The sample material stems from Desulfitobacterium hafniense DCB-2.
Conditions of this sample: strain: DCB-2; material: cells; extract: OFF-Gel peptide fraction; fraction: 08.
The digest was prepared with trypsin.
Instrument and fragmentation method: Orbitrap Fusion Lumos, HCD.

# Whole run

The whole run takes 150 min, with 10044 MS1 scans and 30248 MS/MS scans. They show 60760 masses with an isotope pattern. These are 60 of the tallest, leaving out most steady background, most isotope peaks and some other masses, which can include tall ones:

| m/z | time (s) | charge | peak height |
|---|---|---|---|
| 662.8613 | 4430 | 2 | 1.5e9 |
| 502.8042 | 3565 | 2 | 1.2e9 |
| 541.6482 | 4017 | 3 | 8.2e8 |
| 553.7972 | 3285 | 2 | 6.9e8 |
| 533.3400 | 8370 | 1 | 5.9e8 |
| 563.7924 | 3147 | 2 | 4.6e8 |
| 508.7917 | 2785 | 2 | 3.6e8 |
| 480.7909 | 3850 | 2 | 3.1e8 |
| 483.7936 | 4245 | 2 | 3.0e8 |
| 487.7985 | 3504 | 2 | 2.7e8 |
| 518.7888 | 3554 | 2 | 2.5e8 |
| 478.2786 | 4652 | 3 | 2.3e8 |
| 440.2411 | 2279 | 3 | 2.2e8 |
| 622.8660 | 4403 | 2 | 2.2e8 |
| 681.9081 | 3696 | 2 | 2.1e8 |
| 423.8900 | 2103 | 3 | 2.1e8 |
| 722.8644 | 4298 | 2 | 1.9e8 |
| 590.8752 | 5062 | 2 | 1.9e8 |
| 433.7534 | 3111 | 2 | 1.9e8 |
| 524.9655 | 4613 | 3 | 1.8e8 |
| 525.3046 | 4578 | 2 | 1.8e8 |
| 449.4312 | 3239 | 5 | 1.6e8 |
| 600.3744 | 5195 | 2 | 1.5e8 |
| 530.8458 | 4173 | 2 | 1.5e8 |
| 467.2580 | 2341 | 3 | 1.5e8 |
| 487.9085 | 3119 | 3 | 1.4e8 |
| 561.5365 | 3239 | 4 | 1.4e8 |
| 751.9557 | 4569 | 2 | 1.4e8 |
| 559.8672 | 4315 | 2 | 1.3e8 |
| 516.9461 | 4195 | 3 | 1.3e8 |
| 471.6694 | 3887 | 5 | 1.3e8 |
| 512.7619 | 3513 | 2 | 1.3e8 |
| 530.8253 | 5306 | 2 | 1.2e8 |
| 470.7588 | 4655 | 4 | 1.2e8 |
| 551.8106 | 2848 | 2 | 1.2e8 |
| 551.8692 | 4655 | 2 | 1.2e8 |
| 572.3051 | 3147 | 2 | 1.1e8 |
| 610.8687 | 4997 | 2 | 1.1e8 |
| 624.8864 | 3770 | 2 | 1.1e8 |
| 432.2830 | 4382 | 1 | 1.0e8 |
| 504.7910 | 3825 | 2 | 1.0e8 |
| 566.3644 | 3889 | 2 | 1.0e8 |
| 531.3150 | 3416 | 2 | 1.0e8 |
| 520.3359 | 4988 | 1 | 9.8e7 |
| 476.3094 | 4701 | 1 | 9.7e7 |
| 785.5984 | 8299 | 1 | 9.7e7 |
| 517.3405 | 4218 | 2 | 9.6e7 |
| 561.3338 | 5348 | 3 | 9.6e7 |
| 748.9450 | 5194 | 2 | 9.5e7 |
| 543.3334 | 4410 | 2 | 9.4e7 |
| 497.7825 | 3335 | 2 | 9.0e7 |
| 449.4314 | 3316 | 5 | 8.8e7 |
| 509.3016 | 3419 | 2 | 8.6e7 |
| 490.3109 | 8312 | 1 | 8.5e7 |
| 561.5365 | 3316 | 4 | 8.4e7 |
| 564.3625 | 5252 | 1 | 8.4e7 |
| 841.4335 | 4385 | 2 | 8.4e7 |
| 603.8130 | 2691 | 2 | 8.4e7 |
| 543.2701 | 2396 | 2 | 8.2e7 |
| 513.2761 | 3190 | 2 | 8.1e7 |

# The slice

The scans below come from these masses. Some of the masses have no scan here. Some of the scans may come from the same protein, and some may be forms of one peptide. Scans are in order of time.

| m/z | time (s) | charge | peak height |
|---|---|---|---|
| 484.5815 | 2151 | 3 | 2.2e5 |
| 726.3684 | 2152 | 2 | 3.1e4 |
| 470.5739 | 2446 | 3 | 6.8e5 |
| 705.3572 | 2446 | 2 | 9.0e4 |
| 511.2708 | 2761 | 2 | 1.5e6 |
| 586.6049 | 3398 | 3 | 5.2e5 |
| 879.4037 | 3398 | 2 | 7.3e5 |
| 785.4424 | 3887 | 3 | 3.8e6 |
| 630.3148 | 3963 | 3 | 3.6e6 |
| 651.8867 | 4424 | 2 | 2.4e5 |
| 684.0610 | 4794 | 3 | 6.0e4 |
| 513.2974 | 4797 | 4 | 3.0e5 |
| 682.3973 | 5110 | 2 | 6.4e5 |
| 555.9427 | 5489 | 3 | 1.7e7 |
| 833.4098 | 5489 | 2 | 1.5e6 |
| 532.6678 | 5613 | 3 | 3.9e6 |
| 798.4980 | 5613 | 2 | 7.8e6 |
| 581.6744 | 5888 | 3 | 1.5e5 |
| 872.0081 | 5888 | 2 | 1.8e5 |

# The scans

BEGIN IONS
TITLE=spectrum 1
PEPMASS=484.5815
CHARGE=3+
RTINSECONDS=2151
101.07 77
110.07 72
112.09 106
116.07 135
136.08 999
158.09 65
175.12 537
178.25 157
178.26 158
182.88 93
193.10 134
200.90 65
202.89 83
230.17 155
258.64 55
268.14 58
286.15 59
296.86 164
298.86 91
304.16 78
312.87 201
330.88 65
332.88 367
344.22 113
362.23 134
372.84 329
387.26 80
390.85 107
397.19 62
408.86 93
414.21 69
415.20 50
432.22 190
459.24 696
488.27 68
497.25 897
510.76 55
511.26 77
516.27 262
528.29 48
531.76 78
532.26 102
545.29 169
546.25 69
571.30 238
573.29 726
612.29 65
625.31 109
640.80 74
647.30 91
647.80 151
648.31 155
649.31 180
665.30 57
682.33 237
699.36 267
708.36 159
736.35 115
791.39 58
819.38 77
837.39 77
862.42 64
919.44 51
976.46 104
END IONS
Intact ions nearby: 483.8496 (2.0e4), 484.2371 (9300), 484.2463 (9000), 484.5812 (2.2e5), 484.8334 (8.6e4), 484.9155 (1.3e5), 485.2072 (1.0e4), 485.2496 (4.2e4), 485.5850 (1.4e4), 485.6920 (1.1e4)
Best candidate: [TMT6plex]-GGN[Deamidated]GGYQRQER, probability 0.99
From: Uncharacterized protein (Dhaf_0281, B8G0T0)
Peak identities: 175.12 -> y1 +R; 304.16 -> y2 +E; 432.22 -> y3 +Q; 497.25 -> y8++; 344.22 -> b2 +[TMT6plex]-GG; 459.24 -> b3 +N[Deamidated]; 516.27 -> b4 +G; 573.29 -> b5 +G; 736.35 -> b6 +Y; 510.76 -> b8++ +QR; 158.09 -> y1-NH3; 286.15 -> y2-H2O; 414.21 -> y3-H2O; 415.20 -> y3-NH3; 571.30 -> y4-NH3; 699.36 -> y5-NH3; 862.42 -> y6-NH3; 919.44 -> y7-NH3; 976.46 -> y8-NH3; 546.25 -> y9-NH3++; 488.27 -> a4; 545.29 -> a5; 708.36 -> a6; 101.07 -> Q immonium; 112.09 -> R-NH3 immonium; 136.08 -> Y immonium; 230.17 -> tag ion

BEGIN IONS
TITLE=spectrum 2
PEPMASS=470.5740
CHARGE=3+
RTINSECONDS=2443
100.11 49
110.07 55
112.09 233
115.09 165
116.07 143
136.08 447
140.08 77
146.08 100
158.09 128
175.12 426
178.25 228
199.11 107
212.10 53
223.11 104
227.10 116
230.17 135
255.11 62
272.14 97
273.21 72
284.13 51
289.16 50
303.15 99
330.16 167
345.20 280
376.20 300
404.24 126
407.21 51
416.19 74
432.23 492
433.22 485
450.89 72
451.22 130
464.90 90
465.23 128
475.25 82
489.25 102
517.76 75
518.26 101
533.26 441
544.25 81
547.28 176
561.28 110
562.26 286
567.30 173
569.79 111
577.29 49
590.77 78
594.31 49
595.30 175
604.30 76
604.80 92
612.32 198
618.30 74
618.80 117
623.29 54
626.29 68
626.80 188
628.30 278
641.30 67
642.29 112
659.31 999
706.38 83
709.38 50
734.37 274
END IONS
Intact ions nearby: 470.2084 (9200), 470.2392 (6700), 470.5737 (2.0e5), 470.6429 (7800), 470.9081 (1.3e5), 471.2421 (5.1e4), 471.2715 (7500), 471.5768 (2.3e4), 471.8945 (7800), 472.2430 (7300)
Best candidate: [TMT6plex]-DSYRPEGSNR, probability 0.99
From: ABC transporter permease (Dhaf_0490, B8FU08)
Peak identities: 175.12 -> y1 +R; 289.16 -> y2 +N; 433.22 -> y4 +GS; 562.26 -> y5 +E; 659.31 -> y6 +P; 330.16 -> y6++; 533.26 -> y9++ +SYR; 345.20 -> b1 +[TMT6plex]-D; 432.23 -> b2 +S; 595.30 -> b3 +Y; 376.20 -> b4++ +R; 489.25 -> b6++ +PE; 517.76 -> b7++ +G; 561.28 -> b8++ +S; 618.30 -> b9++ +N; 158.09 -> y1-NH3; 272.14 -> y2-NH3; 416.19 -> y4-NH3; 544.25 -> y5-H2O; 641.30 -> y6-H2O; 642.29 -> y6-NH3; 577.29 -> b3-H2O; 734.37 -> b4-NH3; 404.24 -> a2; 567.30 -> a3; 464.90 -> precursor-NH3+++; 199.11 -> int(PE-CO); 227.10 -> int(PE); 284.13 -> int(PEG); 407.21 -> int(SYR); 112.09 -> R-NH3 immonium; 136.08 -> Y immonium; 230.17 -> tag ion; 465.23 -> precursor-NH3+++ isotope

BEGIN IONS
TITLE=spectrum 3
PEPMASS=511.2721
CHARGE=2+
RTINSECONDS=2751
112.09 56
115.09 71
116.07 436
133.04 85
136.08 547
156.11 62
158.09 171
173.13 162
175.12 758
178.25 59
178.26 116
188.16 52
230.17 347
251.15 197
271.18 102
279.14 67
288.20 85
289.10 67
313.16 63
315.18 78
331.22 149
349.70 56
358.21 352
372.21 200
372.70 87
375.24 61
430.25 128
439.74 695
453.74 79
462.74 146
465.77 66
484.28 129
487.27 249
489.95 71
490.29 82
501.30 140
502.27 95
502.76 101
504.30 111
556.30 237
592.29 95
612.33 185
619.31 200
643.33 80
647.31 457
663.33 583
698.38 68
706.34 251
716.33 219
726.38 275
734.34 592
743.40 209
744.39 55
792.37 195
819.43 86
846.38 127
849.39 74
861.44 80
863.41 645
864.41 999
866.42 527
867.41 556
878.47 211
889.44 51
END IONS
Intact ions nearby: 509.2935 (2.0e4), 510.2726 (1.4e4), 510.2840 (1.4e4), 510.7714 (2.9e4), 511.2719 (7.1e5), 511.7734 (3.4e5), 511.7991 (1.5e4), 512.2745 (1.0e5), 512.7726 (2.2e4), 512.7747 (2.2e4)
Best candidate: [TMT6plex]-EAGC[Carbamidomethyl]SIR, probability 0.99
From: Helix-turn-helix domain protein (Dhaf_4801, B8FZ44)
Peak identities: 175.12 -> y1 +R; 288.20 -> y2 +I; 375.24 -> y3 +S; 592.29 -> y5 +GC[Carbamidomethyl]; 663.33 -> y6 +A; 430.25 -> b2 +[TMT6plex]-EA; 487.27 -> b3 +G; 647.31 -> b4 +C[Carbamidomethyl]; 734.34 -> b5 +S; 158.09 -> y1-NH3; 271.18 -> y2-NH3; 358.21 -> y3-NH3; 716.33 -> b5-H2O; 331.22 -> a1; 619.31 -> a4; 706.34 -> a5; 502.27 -> precursor-H2O++; 502.76 -> precursor-NH3++; 289.10 -> int(AGC[Carbamidomethyl]); 112.09 -> R-NH3 immonium; 133.04 -> C(cam) immonium; 230.17 -> tag ion

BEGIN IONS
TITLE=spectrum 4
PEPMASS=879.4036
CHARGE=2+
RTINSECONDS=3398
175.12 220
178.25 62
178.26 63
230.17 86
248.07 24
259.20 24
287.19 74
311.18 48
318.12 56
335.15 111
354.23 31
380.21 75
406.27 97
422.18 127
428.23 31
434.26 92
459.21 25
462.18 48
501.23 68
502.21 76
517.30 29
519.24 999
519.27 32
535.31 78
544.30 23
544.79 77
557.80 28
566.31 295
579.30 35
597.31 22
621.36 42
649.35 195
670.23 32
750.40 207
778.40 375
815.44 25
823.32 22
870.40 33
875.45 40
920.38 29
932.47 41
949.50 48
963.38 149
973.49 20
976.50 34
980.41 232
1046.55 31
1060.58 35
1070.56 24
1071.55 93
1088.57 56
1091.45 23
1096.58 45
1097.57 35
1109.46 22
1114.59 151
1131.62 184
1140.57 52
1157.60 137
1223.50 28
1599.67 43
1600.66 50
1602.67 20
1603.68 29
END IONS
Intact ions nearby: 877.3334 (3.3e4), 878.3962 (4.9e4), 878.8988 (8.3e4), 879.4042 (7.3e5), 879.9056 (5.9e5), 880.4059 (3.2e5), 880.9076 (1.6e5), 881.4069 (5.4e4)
Best candidate: [TMT6plex]-GFTNEPGRC[Trioxidation]PSC[Carbamidomethyl]R, probability 0.90
From: Uncharacterized protein (Dhaf_0281, B8G0T0)
Peak identities: 175.12 -> y1 +R; 335.15 -> y2 +C[Carbamidomethyl]; 422.18 -> y3 +S; 519.24 -> y4 +P; 670.23 -> y5 +C[Trioxidation]; 980.41 -> y8 +PGR; 1109.46 -> y9 +E; 1223.50 -> y10 +N; 287.19 -> b1 +[TMT6plex]-G; 434.26 -> b2 +F; 535.31 -> b3 +T; 649.35 -> b4 +N; 778.40 -> b5 +E; 875.45 -> b6 +P; 932.47 -> b7 +G; 1088.57 -> b8 +R; 544.79 -> b8++; 318.12 -> y2-NH3; 501.23 -> y4-H2O; 502.21 -> y4-NH3; 963.38 -> y8-NH3; 1091.45 -> y9-H2O; 517.30 -> b3-H2O; 1070.56 -> b8-H2O; 1071.55 -> b8-NH3; 259.20 -> a1; 406.27 -> a2; 621.36 -> a4; 750.40 -> a5; 1060.58 -> a8; 870.40 -> precursor-H2O++; 248.07 -> int(SC[Carbamidomethyl]); 311.18 -> int(PGR); 462.18 -> int(PGRC[Trioxidation]); 230.17 -> tag ion

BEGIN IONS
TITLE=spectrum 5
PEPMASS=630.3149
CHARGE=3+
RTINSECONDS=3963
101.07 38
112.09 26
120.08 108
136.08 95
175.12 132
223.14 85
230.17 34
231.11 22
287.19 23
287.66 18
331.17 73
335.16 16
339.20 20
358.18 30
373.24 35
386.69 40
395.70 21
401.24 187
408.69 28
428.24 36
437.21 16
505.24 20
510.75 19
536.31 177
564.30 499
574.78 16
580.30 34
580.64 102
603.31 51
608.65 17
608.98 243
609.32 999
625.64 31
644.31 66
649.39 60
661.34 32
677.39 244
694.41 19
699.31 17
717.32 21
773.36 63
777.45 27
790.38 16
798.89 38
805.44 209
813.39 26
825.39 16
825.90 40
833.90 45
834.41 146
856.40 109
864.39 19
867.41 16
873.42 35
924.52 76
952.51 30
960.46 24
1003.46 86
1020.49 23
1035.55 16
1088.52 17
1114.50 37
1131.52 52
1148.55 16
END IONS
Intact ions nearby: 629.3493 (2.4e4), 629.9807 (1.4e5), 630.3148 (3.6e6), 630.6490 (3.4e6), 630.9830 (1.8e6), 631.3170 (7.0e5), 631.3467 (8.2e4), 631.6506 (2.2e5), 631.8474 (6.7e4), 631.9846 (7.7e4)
Best candidate: [TMT6plex]-GNYIQFM[Oxidation]ESENRR, probability 0.99
From: Oligopeptidase F (Dhaf_3050, B8G012)
Peak identities: 175.12 -> y1 +R; 223.14 -> y3++ +NR; 287.66 -> y4++ +E; 661.34 -> y5 +S; 331.17 -> y5++; 790.38 -> y6 +E; 395.70 -> y6++; 287.19 -> b1 +[TMT6plex]-G; 401.24 -> b2 +N; 564.30 -> b3 +Y; 677.39 -> b4 +I; 805.44 -> b5 +Q; 952.51 -> b6 +F; 428.24 -> y3-NH3; 644.31 -> y5-NH3; 773.36 -> y6-NH3; 386.69 -> y6-H2O++; 873.42 -> y7-CH4SO; 1020.49 -> y8-CH4SO; 1148.55 -> y9-CH4SO; 1035.55 -> b7-CH4SO; 373.24 -> a2; 536.31 -> a3; 649.39 -> a4; 777.45 -> a5; 924.52 -> a6; 608.98 -> precursor-CH4SO+++; 101.07 -> Q immonium; 112.09 -> R-NH3 immonium; 120.08 -> F immonium; 136.08 -> Y immonium; 230.17 -> tag ion

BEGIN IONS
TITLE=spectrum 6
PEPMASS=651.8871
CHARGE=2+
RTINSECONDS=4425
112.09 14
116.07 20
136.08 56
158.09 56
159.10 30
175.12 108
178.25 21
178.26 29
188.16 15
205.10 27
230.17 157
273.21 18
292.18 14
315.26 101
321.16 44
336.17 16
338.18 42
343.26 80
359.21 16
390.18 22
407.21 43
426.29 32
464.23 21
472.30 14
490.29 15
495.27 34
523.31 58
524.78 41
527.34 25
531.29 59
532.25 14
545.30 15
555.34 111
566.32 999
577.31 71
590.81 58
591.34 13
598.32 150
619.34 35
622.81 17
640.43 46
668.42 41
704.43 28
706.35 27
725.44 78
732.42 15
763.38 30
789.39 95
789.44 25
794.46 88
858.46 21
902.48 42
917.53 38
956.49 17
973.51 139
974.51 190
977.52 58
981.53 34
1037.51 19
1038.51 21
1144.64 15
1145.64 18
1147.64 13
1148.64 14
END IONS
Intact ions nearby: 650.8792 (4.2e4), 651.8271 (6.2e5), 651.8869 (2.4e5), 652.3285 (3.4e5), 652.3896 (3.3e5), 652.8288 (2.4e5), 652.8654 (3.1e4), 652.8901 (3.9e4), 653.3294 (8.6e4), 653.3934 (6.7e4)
Best candidate: [TMT6plex]-ELITSGNAIR, probability 0.90
From: Amidohydrolase 2 (Dhaf_1832, B8FQI4)
Peak identities: 175.12 -> y1 +R; 359.21 -> b1 +[TMT6plex]-E; 472.30 -> b2 +L; 158.09 -> y1-NH3; 668.42 -> b4-H2O; 112.09 -> R-NH3 immonium; 230.17 -> tag ion

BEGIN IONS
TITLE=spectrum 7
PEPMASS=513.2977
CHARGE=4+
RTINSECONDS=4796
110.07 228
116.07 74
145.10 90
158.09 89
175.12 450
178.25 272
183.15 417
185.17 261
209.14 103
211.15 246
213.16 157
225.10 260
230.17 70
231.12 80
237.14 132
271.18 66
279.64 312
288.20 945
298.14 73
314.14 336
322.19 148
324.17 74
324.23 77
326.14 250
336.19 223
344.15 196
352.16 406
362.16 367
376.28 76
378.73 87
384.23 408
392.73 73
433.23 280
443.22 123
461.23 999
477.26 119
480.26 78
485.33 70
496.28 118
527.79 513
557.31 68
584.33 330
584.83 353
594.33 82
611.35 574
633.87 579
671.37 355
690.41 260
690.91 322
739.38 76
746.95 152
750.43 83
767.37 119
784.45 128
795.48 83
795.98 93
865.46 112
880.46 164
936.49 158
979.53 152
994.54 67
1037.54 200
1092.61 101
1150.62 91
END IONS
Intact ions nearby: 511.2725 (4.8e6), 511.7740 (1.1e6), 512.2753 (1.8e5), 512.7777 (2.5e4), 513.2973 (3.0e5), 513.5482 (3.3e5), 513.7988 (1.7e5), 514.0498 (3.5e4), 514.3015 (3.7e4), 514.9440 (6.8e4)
Best candidate: HSHVPLIVLTADRPPELR, probability 0.99
From: 2-succinyl-5-enolpyruvyl-6-hydroxy-3-cyclohexene-1-carboxylate synthase (menD, B8FTY8)
Peak identities: 175.12 -> y1 +R; 288.20 -> y2 +L; 611.35 -> y5 +PPE; 384.23 -> y6++ +R; 477.26 -> y8++ +AD; 527.79 -> y9++ +T; 584.33 -> y10++ +L; 633.87 -> y11++ +V; 690.41 -> y12++ +I; 746.95 -> y13++ +L; 795.48 -> y14++ +P; 225.10 -> b2 +HS; 362.16 -> b3 +H; 461.23 -> b4 +V; 231.12 -> b4++; 279.64 -> b5++ +P; 671.37 -> b6 +L; 336.19 -> b6++; 784.45 -> b7 +I; 392.73 -> b7++; 158.09 -> y1-NH3; 271.18 -> y2-NH3; 594.33 -> y5-NH3; 750.43 -> y6-NH3; 865.46 -> y7-NH3; 433.23 -> y7-NH3++; 936.49 -> y8-NH3; 1037.54 -> y9-NH3; 1150.62 -> y10-NH3; 344.15 -> b3-H2O; 443.22 -> b4-H2O; 183.15 -> int(PL-CO); 185.17 -> int(IV-CO); 209.14 -> int(HV-CO); 211.15 -> int(PL); 213.16 -> int(IV); 237.14 -> int(HV); 324.17 -> int(SHV); 324.23 -> int(PLI); 480.26 -> int(RPPE); 110.07 -> H immonium; 584.83 -> y10++ isotope; 690.91 -> y12++ isotope; 795.98 -> y14++ isotope

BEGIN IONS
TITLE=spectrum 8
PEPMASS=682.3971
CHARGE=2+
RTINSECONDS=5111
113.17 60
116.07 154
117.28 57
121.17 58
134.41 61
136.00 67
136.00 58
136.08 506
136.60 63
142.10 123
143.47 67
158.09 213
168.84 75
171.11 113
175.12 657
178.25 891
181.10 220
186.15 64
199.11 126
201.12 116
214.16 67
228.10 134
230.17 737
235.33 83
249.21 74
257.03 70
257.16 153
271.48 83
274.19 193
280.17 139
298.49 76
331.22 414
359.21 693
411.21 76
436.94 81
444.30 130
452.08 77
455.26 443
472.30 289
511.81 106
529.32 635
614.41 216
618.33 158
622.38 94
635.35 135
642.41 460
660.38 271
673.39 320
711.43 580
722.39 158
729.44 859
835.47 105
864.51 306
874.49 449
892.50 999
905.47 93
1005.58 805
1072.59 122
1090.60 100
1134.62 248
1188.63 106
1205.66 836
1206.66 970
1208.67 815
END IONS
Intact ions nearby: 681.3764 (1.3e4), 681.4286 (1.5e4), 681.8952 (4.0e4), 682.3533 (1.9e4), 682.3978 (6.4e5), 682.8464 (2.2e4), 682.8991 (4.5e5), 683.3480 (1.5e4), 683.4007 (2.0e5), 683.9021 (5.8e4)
Best candidate: [TMT6plex]-ELGISYPTVR, probability 0.99
From: DUF2089 domain-containing protein (Dhaf_1086, B8FZS2)
Peak identities: 175.12 -> y1 +R; 274.19 -> y2 +V; 635.35 -> y5 +YPT; 722.39 -> y6 +S; 835.47 -> y7 +I; 1005.58 -> y9 +LG; 359.21 -> b1 +[TMT6plex]-E; 472.30 -> b2 +L; 529.32 -> b3 +G; 642.41 -> b4 +I; 729.44 -> b5 +S; 892.50 -> b6 +Y; 1090.60 -> b8 +PT; 158.09 -> y1-NH3; 257.16 -> y2-NH3; 455.26 -> y4-NH3; 618.33 -> y5-NH3; 711.43 -> b5-H2O; 874.49 -> b6-H2O; 1072.59 -> b8-H2O; 331.22 -> a1; 444.30 -> a2; 614.41 -> a4; 864.51 -> a6; 673.39 -> precursor-H2O++; 171.11 -> int(LG); 181.10 -> int(PT-H2O); 199.11 -> int(PT); 201.12 -> int(IS); 136.08 -> Y immonium; 230.17 -> tag ion

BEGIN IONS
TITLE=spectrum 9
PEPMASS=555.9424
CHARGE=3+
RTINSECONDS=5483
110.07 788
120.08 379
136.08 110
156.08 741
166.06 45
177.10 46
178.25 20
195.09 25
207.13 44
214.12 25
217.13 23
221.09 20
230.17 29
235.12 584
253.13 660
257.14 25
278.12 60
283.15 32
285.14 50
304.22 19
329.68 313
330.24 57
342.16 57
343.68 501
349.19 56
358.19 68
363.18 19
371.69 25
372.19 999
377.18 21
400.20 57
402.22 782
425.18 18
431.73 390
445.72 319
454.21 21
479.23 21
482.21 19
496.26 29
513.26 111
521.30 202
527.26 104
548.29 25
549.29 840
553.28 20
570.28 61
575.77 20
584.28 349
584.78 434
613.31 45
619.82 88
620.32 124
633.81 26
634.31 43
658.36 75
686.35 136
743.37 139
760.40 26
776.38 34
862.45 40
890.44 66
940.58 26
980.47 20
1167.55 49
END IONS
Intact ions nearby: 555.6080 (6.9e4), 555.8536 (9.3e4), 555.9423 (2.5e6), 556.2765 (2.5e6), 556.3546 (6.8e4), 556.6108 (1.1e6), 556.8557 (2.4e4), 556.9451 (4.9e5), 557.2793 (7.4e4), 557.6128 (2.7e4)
Best candidate: [TMT6plex]-GDFHGFYGGVFPH, probability 0.99
From: Transcriptional regulator, MarR family (Dhaf_0324, B8G0X2)
Peak identities: 156.08 -> y1 +H; 253.13 -> y2 +P; 400.20 -> y3 +F; 613.31 -> y6 +GGV; 776.38 -> y7 +Y; 980.47 -> y9 +GF; 402.22 -> b2 +[TMT6plex]-GD; 549.29 -> b3 +F; 686.35 -> b4 +H; 343.68 -> b4++; 743.37 -> b5 +G; 372.19 -> b5++; 890.44 -> b6 +F; 445.72 -> b6++; 527.26 -> b7++ +Y; 1167.55 -> b9 +GG; 584.28 -> b9++; 633.81 -> b10++ +V; 235.12 -> y2-H2O; 363.18 -> b5-H2O++; 521.30 -> a3; 658.36 -> a4; 862.45 -> a6; 195.09 -> int(HG); 214.12 -> int(GGV); 221.09 -> int(YG); 257.14 -> int(FH-CO); 278.12 -> int(YGG); 285.14 -> int(FH); 342.16 -> int(FHG); 377.18 -> int(YGGV); 425.18 -> int(GFYG); 110.07 -> H immonium; 120.08 -> F immonium; 136.08 -> Y immonium; 230.17 -> tag ion; 584.78 -> b9++ isotope

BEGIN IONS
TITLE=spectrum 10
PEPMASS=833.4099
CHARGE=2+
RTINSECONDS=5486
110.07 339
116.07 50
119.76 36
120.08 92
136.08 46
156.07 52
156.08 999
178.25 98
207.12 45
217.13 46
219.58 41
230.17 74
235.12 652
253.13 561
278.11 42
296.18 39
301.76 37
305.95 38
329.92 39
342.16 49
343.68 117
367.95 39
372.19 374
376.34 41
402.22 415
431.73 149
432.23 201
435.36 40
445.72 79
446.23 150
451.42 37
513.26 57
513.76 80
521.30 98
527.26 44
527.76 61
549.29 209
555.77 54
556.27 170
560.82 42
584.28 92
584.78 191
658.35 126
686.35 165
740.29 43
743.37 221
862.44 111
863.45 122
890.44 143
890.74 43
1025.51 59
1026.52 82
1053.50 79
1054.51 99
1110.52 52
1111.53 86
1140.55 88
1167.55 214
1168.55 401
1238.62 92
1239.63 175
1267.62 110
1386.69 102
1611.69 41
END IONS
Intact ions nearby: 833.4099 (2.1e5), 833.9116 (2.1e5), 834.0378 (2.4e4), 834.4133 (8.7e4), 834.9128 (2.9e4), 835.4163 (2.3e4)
The same neutral mass as scan 9, at another charge and at about the same time. Shared peaks include that scan's b5, b6, b6++, b7++, b9, b9++, y1 and y2.
Best candidate: [TMT6plex]-GDFHGFYGGVFPH, probability 0.99
From: Transcriptional regulator, MarR family (Dhaf_0324, B8G0X2)
Peak identities: 156.08 -> y1 +H; 253.13 -> y2 +P; 402.22 -> b2 +[TMT6plex]-GD; 549.29 -> b3 +F; 686.35 -> b4 +H; 743.37 -> b5 +G; 890.44 -> b6 +F; 445.72 -> b6++; 1053.50 -> b7 +Y; 527.26 -> b7++; 1110.52 -> b8 +G; 555.77 -> b8++; 1167.55 -> b9 +G; 584.28 -> b9++; 235.12 -> y2-H2O; 521.30 -> a3; 658.35 -> a4; 862.44 -> a6; 1025.51 -> a7; 278.11 -> int(YGG); 342.16 -> int(FHG); 110.07 -> H immonium; 120.08 -> F immonium; 136.08 -> Y immonium; 230.17 -> tag ion; 863.45 -> a6 isotope; 1054.51 -> b7 isotope

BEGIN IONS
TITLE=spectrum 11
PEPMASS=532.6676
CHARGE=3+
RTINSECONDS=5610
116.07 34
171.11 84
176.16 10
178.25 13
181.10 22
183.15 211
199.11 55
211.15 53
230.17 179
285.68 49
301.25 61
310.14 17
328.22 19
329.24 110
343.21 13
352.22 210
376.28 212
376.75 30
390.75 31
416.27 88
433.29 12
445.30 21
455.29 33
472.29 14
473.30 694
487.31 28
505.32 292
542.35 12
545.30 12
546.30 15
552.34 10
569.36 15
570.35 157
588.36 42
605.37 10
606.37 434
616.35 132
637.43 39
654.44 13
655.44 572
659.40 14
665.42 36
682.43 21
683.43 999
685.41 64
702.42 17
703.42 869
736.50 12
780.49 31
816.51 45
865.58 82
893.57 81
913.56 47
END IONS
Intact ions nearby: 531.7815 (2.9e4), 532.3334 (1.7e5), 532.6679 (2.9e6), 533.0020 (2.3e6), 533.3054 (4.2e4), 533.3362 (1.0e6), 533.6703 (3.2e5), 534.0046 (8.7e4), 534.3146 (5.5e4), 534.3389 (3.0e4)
Best candidate: [TMT6plex]-VSGPIPLPTEK[TMT6plex], probability 0.99
From: Small ribosomal subunit protein uS10 (rpsJ, B8G1W5)
Peak identities: 376.28 -> y1 +K[TMT6plex]; 505.32 -> y2 +E; 606.37 -> y3 +T; 703.42 -> y4 +P; 352.22 -> y4++; 816.51 -> y5 +L; 913.56 -> y6 +P; 329.24 -> b1 +[TMT6plex]-V; 416.27 -> b2 +S; 473.30 -> b3 +G; 570.35 -> b4 +P; 683.43 -> b5 +I; 780.49 -> b6 +P; 893.57 -> b7 +L; 487.31 -> y2-H2O; 588.36 -> y3-H2O; 685.41 -> y4-H2O; 343.21 -> y4-H2O++; 455.29 -> b3-H2O; 552.34 -> b4-H2O; 665.42 -> b5-H2O; 301.25 -> a1; 445.30 -> a3; 542.35 -> a4; 655.44 -> a5; 865.58 -> a7; 171.11 -> int(PT-CO); 181.10 -> int(PT-H2O); 183.15 -> int(PI-CO); 199.11 -> int(PT); 211.15 -> int(PI); 230.17 -> tag ion

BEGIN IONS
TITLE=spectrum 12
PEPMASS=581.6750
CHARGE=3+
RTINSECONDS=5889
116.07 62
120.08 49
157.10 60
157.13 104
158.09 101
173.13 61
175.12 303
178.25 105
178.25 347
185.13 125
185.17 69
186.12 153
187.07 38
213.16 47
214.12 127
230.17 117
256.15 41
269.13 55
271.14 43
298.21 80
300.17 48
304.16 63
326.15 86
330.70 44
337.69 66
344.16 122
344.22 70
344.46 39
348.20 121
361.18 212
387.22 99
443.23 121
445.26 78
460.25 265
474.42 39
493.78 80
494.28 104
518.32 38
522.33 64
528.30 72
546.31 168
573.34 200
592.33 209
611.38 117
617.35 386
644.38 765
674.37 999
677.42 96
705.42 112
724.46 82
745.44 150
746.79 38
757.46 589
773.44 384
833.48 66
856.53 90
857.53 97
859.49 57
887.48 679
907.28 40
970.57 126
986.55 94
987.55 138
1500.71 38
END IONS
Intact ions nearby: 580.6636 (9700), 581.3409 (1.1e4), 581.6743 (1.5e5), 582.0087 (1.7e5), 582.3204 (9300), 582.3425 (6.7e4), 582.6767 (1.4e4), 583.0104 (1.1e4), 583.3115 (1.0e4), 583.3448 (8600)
Best candidate: [TMT6plex]-NTTAGVNVIALVGER, probability 0.99
From: Peptidase C14, ICE, catalytic subunit p20, active site (Dhaf_4147, B8FTR3)
Peak identities: 175.12 -> y1 +R; 304.16 -> y2 +E; 361.18 -> y3 +G; 460.25 -> y4 +V; 573.34 -> y5 +L; 644.38 -> y6 +A; 757.46 -> y7 +I; 856.53 -> y8 +V; 970.57 -> y9 +N; 344.22 -> b1 +[TMT6plex]-N; 445.26 -> b2 +T; 546.31 -> b3 +T; 617.35 -> b4 +A; 674.37 -> b5 +G; 773.44 -> b6 +V; 887.48 -> b7 +N; 986.55 -> b8 +V; 158.09 -> y1-NH3; 344.16 -> y3-NH3; 443.23 -> y4-NH3; 528.30 -> b3-H2O; 518.32 -> a3; 745.44 -> a6; 859.49 -> a7; 157.10 -> int(GV); 157.13 -> int(IA-CO); 185.13 -> int(IA); 185.17 -> int(VI-CO); 186.12 -> int(VN-CO); 187.07 -> int(GE); 213.16 -> int(VI); 214.12 -> int(VN); 271.14 -> int(GVN); 298.21 -> int(IAL); 230.17 -> tag ion; 857.53 -> y8 isotope

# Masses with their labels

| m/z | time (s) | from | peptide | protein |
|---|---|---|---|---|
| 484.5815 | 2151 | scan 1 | [TMT6plex]-GGN[Deamidated]GGYQRQER | Uncharacterized protein (B8G0T0) |
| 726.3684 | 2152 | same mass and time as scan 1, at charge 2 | [TMT6plex]-GGN[Deamidated]GGYQRQER | Uncharacterized protein (B8G0T0) |
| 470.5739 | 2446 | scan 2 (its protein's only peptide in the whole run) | [TMT6plex]-DSYRPEGSNR | ABC transporter permease (B8FU08) (rests on one peptide) |
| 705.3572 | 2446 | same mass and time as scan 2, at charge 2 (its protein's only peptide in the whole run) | [TMT6plex]-DSYRPEGSNR | ABC transporter permease (B8FU08) (rests on one peptide) |
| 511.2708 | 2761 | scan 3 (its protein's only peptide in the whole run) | [TMT6plex]-EAGC[Carbamidomethyl]SIR | Helix-turn-helix domain protein (B8FZ44) (rests on one peptide) |
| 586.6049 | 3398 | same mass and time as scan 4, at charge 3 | [TMT6plex]-GFTNEPGRC[Trioxidation]PSC[Carbamidomethyl]R | Uncharacterized protein (B8G0T0) |
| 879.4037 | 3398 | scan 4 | [TMT6plex]-GFTNEPGRC[Trioxidation]PSC[Carbamidomethyl]R | Uncharacterized protein (B8G0T0) |
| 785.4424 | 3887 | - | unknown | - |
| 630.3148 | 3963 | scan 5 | [TMT6plex]-GNYIQFM[Oxidation]ESENRR | Oligopeptidase F (B8G012) |
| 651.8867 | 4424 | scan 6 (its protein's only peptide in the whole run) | [TMT6plex]-ELITSGNAIR | Amidohydrolase 2 (B8FQI4) (rests on one peptide) |
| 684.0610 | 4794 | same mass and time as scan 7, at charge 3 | HSHVPLIVLTADRPPELR | menD |
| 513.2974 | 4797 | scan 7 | HSHVPLIVLTADRPPELR | menD |
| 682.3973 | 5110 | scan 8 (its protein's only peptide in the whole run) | [TMT6plex]-ELGISYPTVR | DUF2089 domain-containing protein (B8FZS2) (rests on one peptide) |
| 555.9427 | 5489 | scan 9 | [TMT6plex]-GDFHGFYGGVFPH | Transcriptional regulator, MarR family (B8G0X2) |
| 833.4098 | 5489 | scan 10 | [TMT6plex]-GDFHGFYGGVFPH | Transcriptional regulator, MarR family (B8G0X2) |
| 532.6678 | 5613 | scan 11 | [TMT6plex]-VSGPIPLPTEK[TMT6plex] | rpsJ |
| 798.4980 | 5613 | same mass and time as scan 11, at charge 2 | [TMT6plex]-VSGPIPLPTEK[TMT6plex] | rpsJ |
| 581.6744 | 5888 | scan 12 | [TMT6plex]-NTTAGVNVIALVGER | Peptidase C14, ICE, catalytic subunit p20, active site (B8FTR3) |
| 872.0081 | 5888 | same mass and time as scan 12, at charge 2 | [TMT6plex]-NTTAGVNVIALVGER | Peptidase C14, ICE, catalytic subunit p20, active site (B8FTR3) |

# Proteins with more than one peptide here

- Scans 1 and 4: 2 peptides of Uncharacterized protein (Dhaf_0281, B8G0T0). These scans cover residues 30-42 and 51-61 of its 99 residues.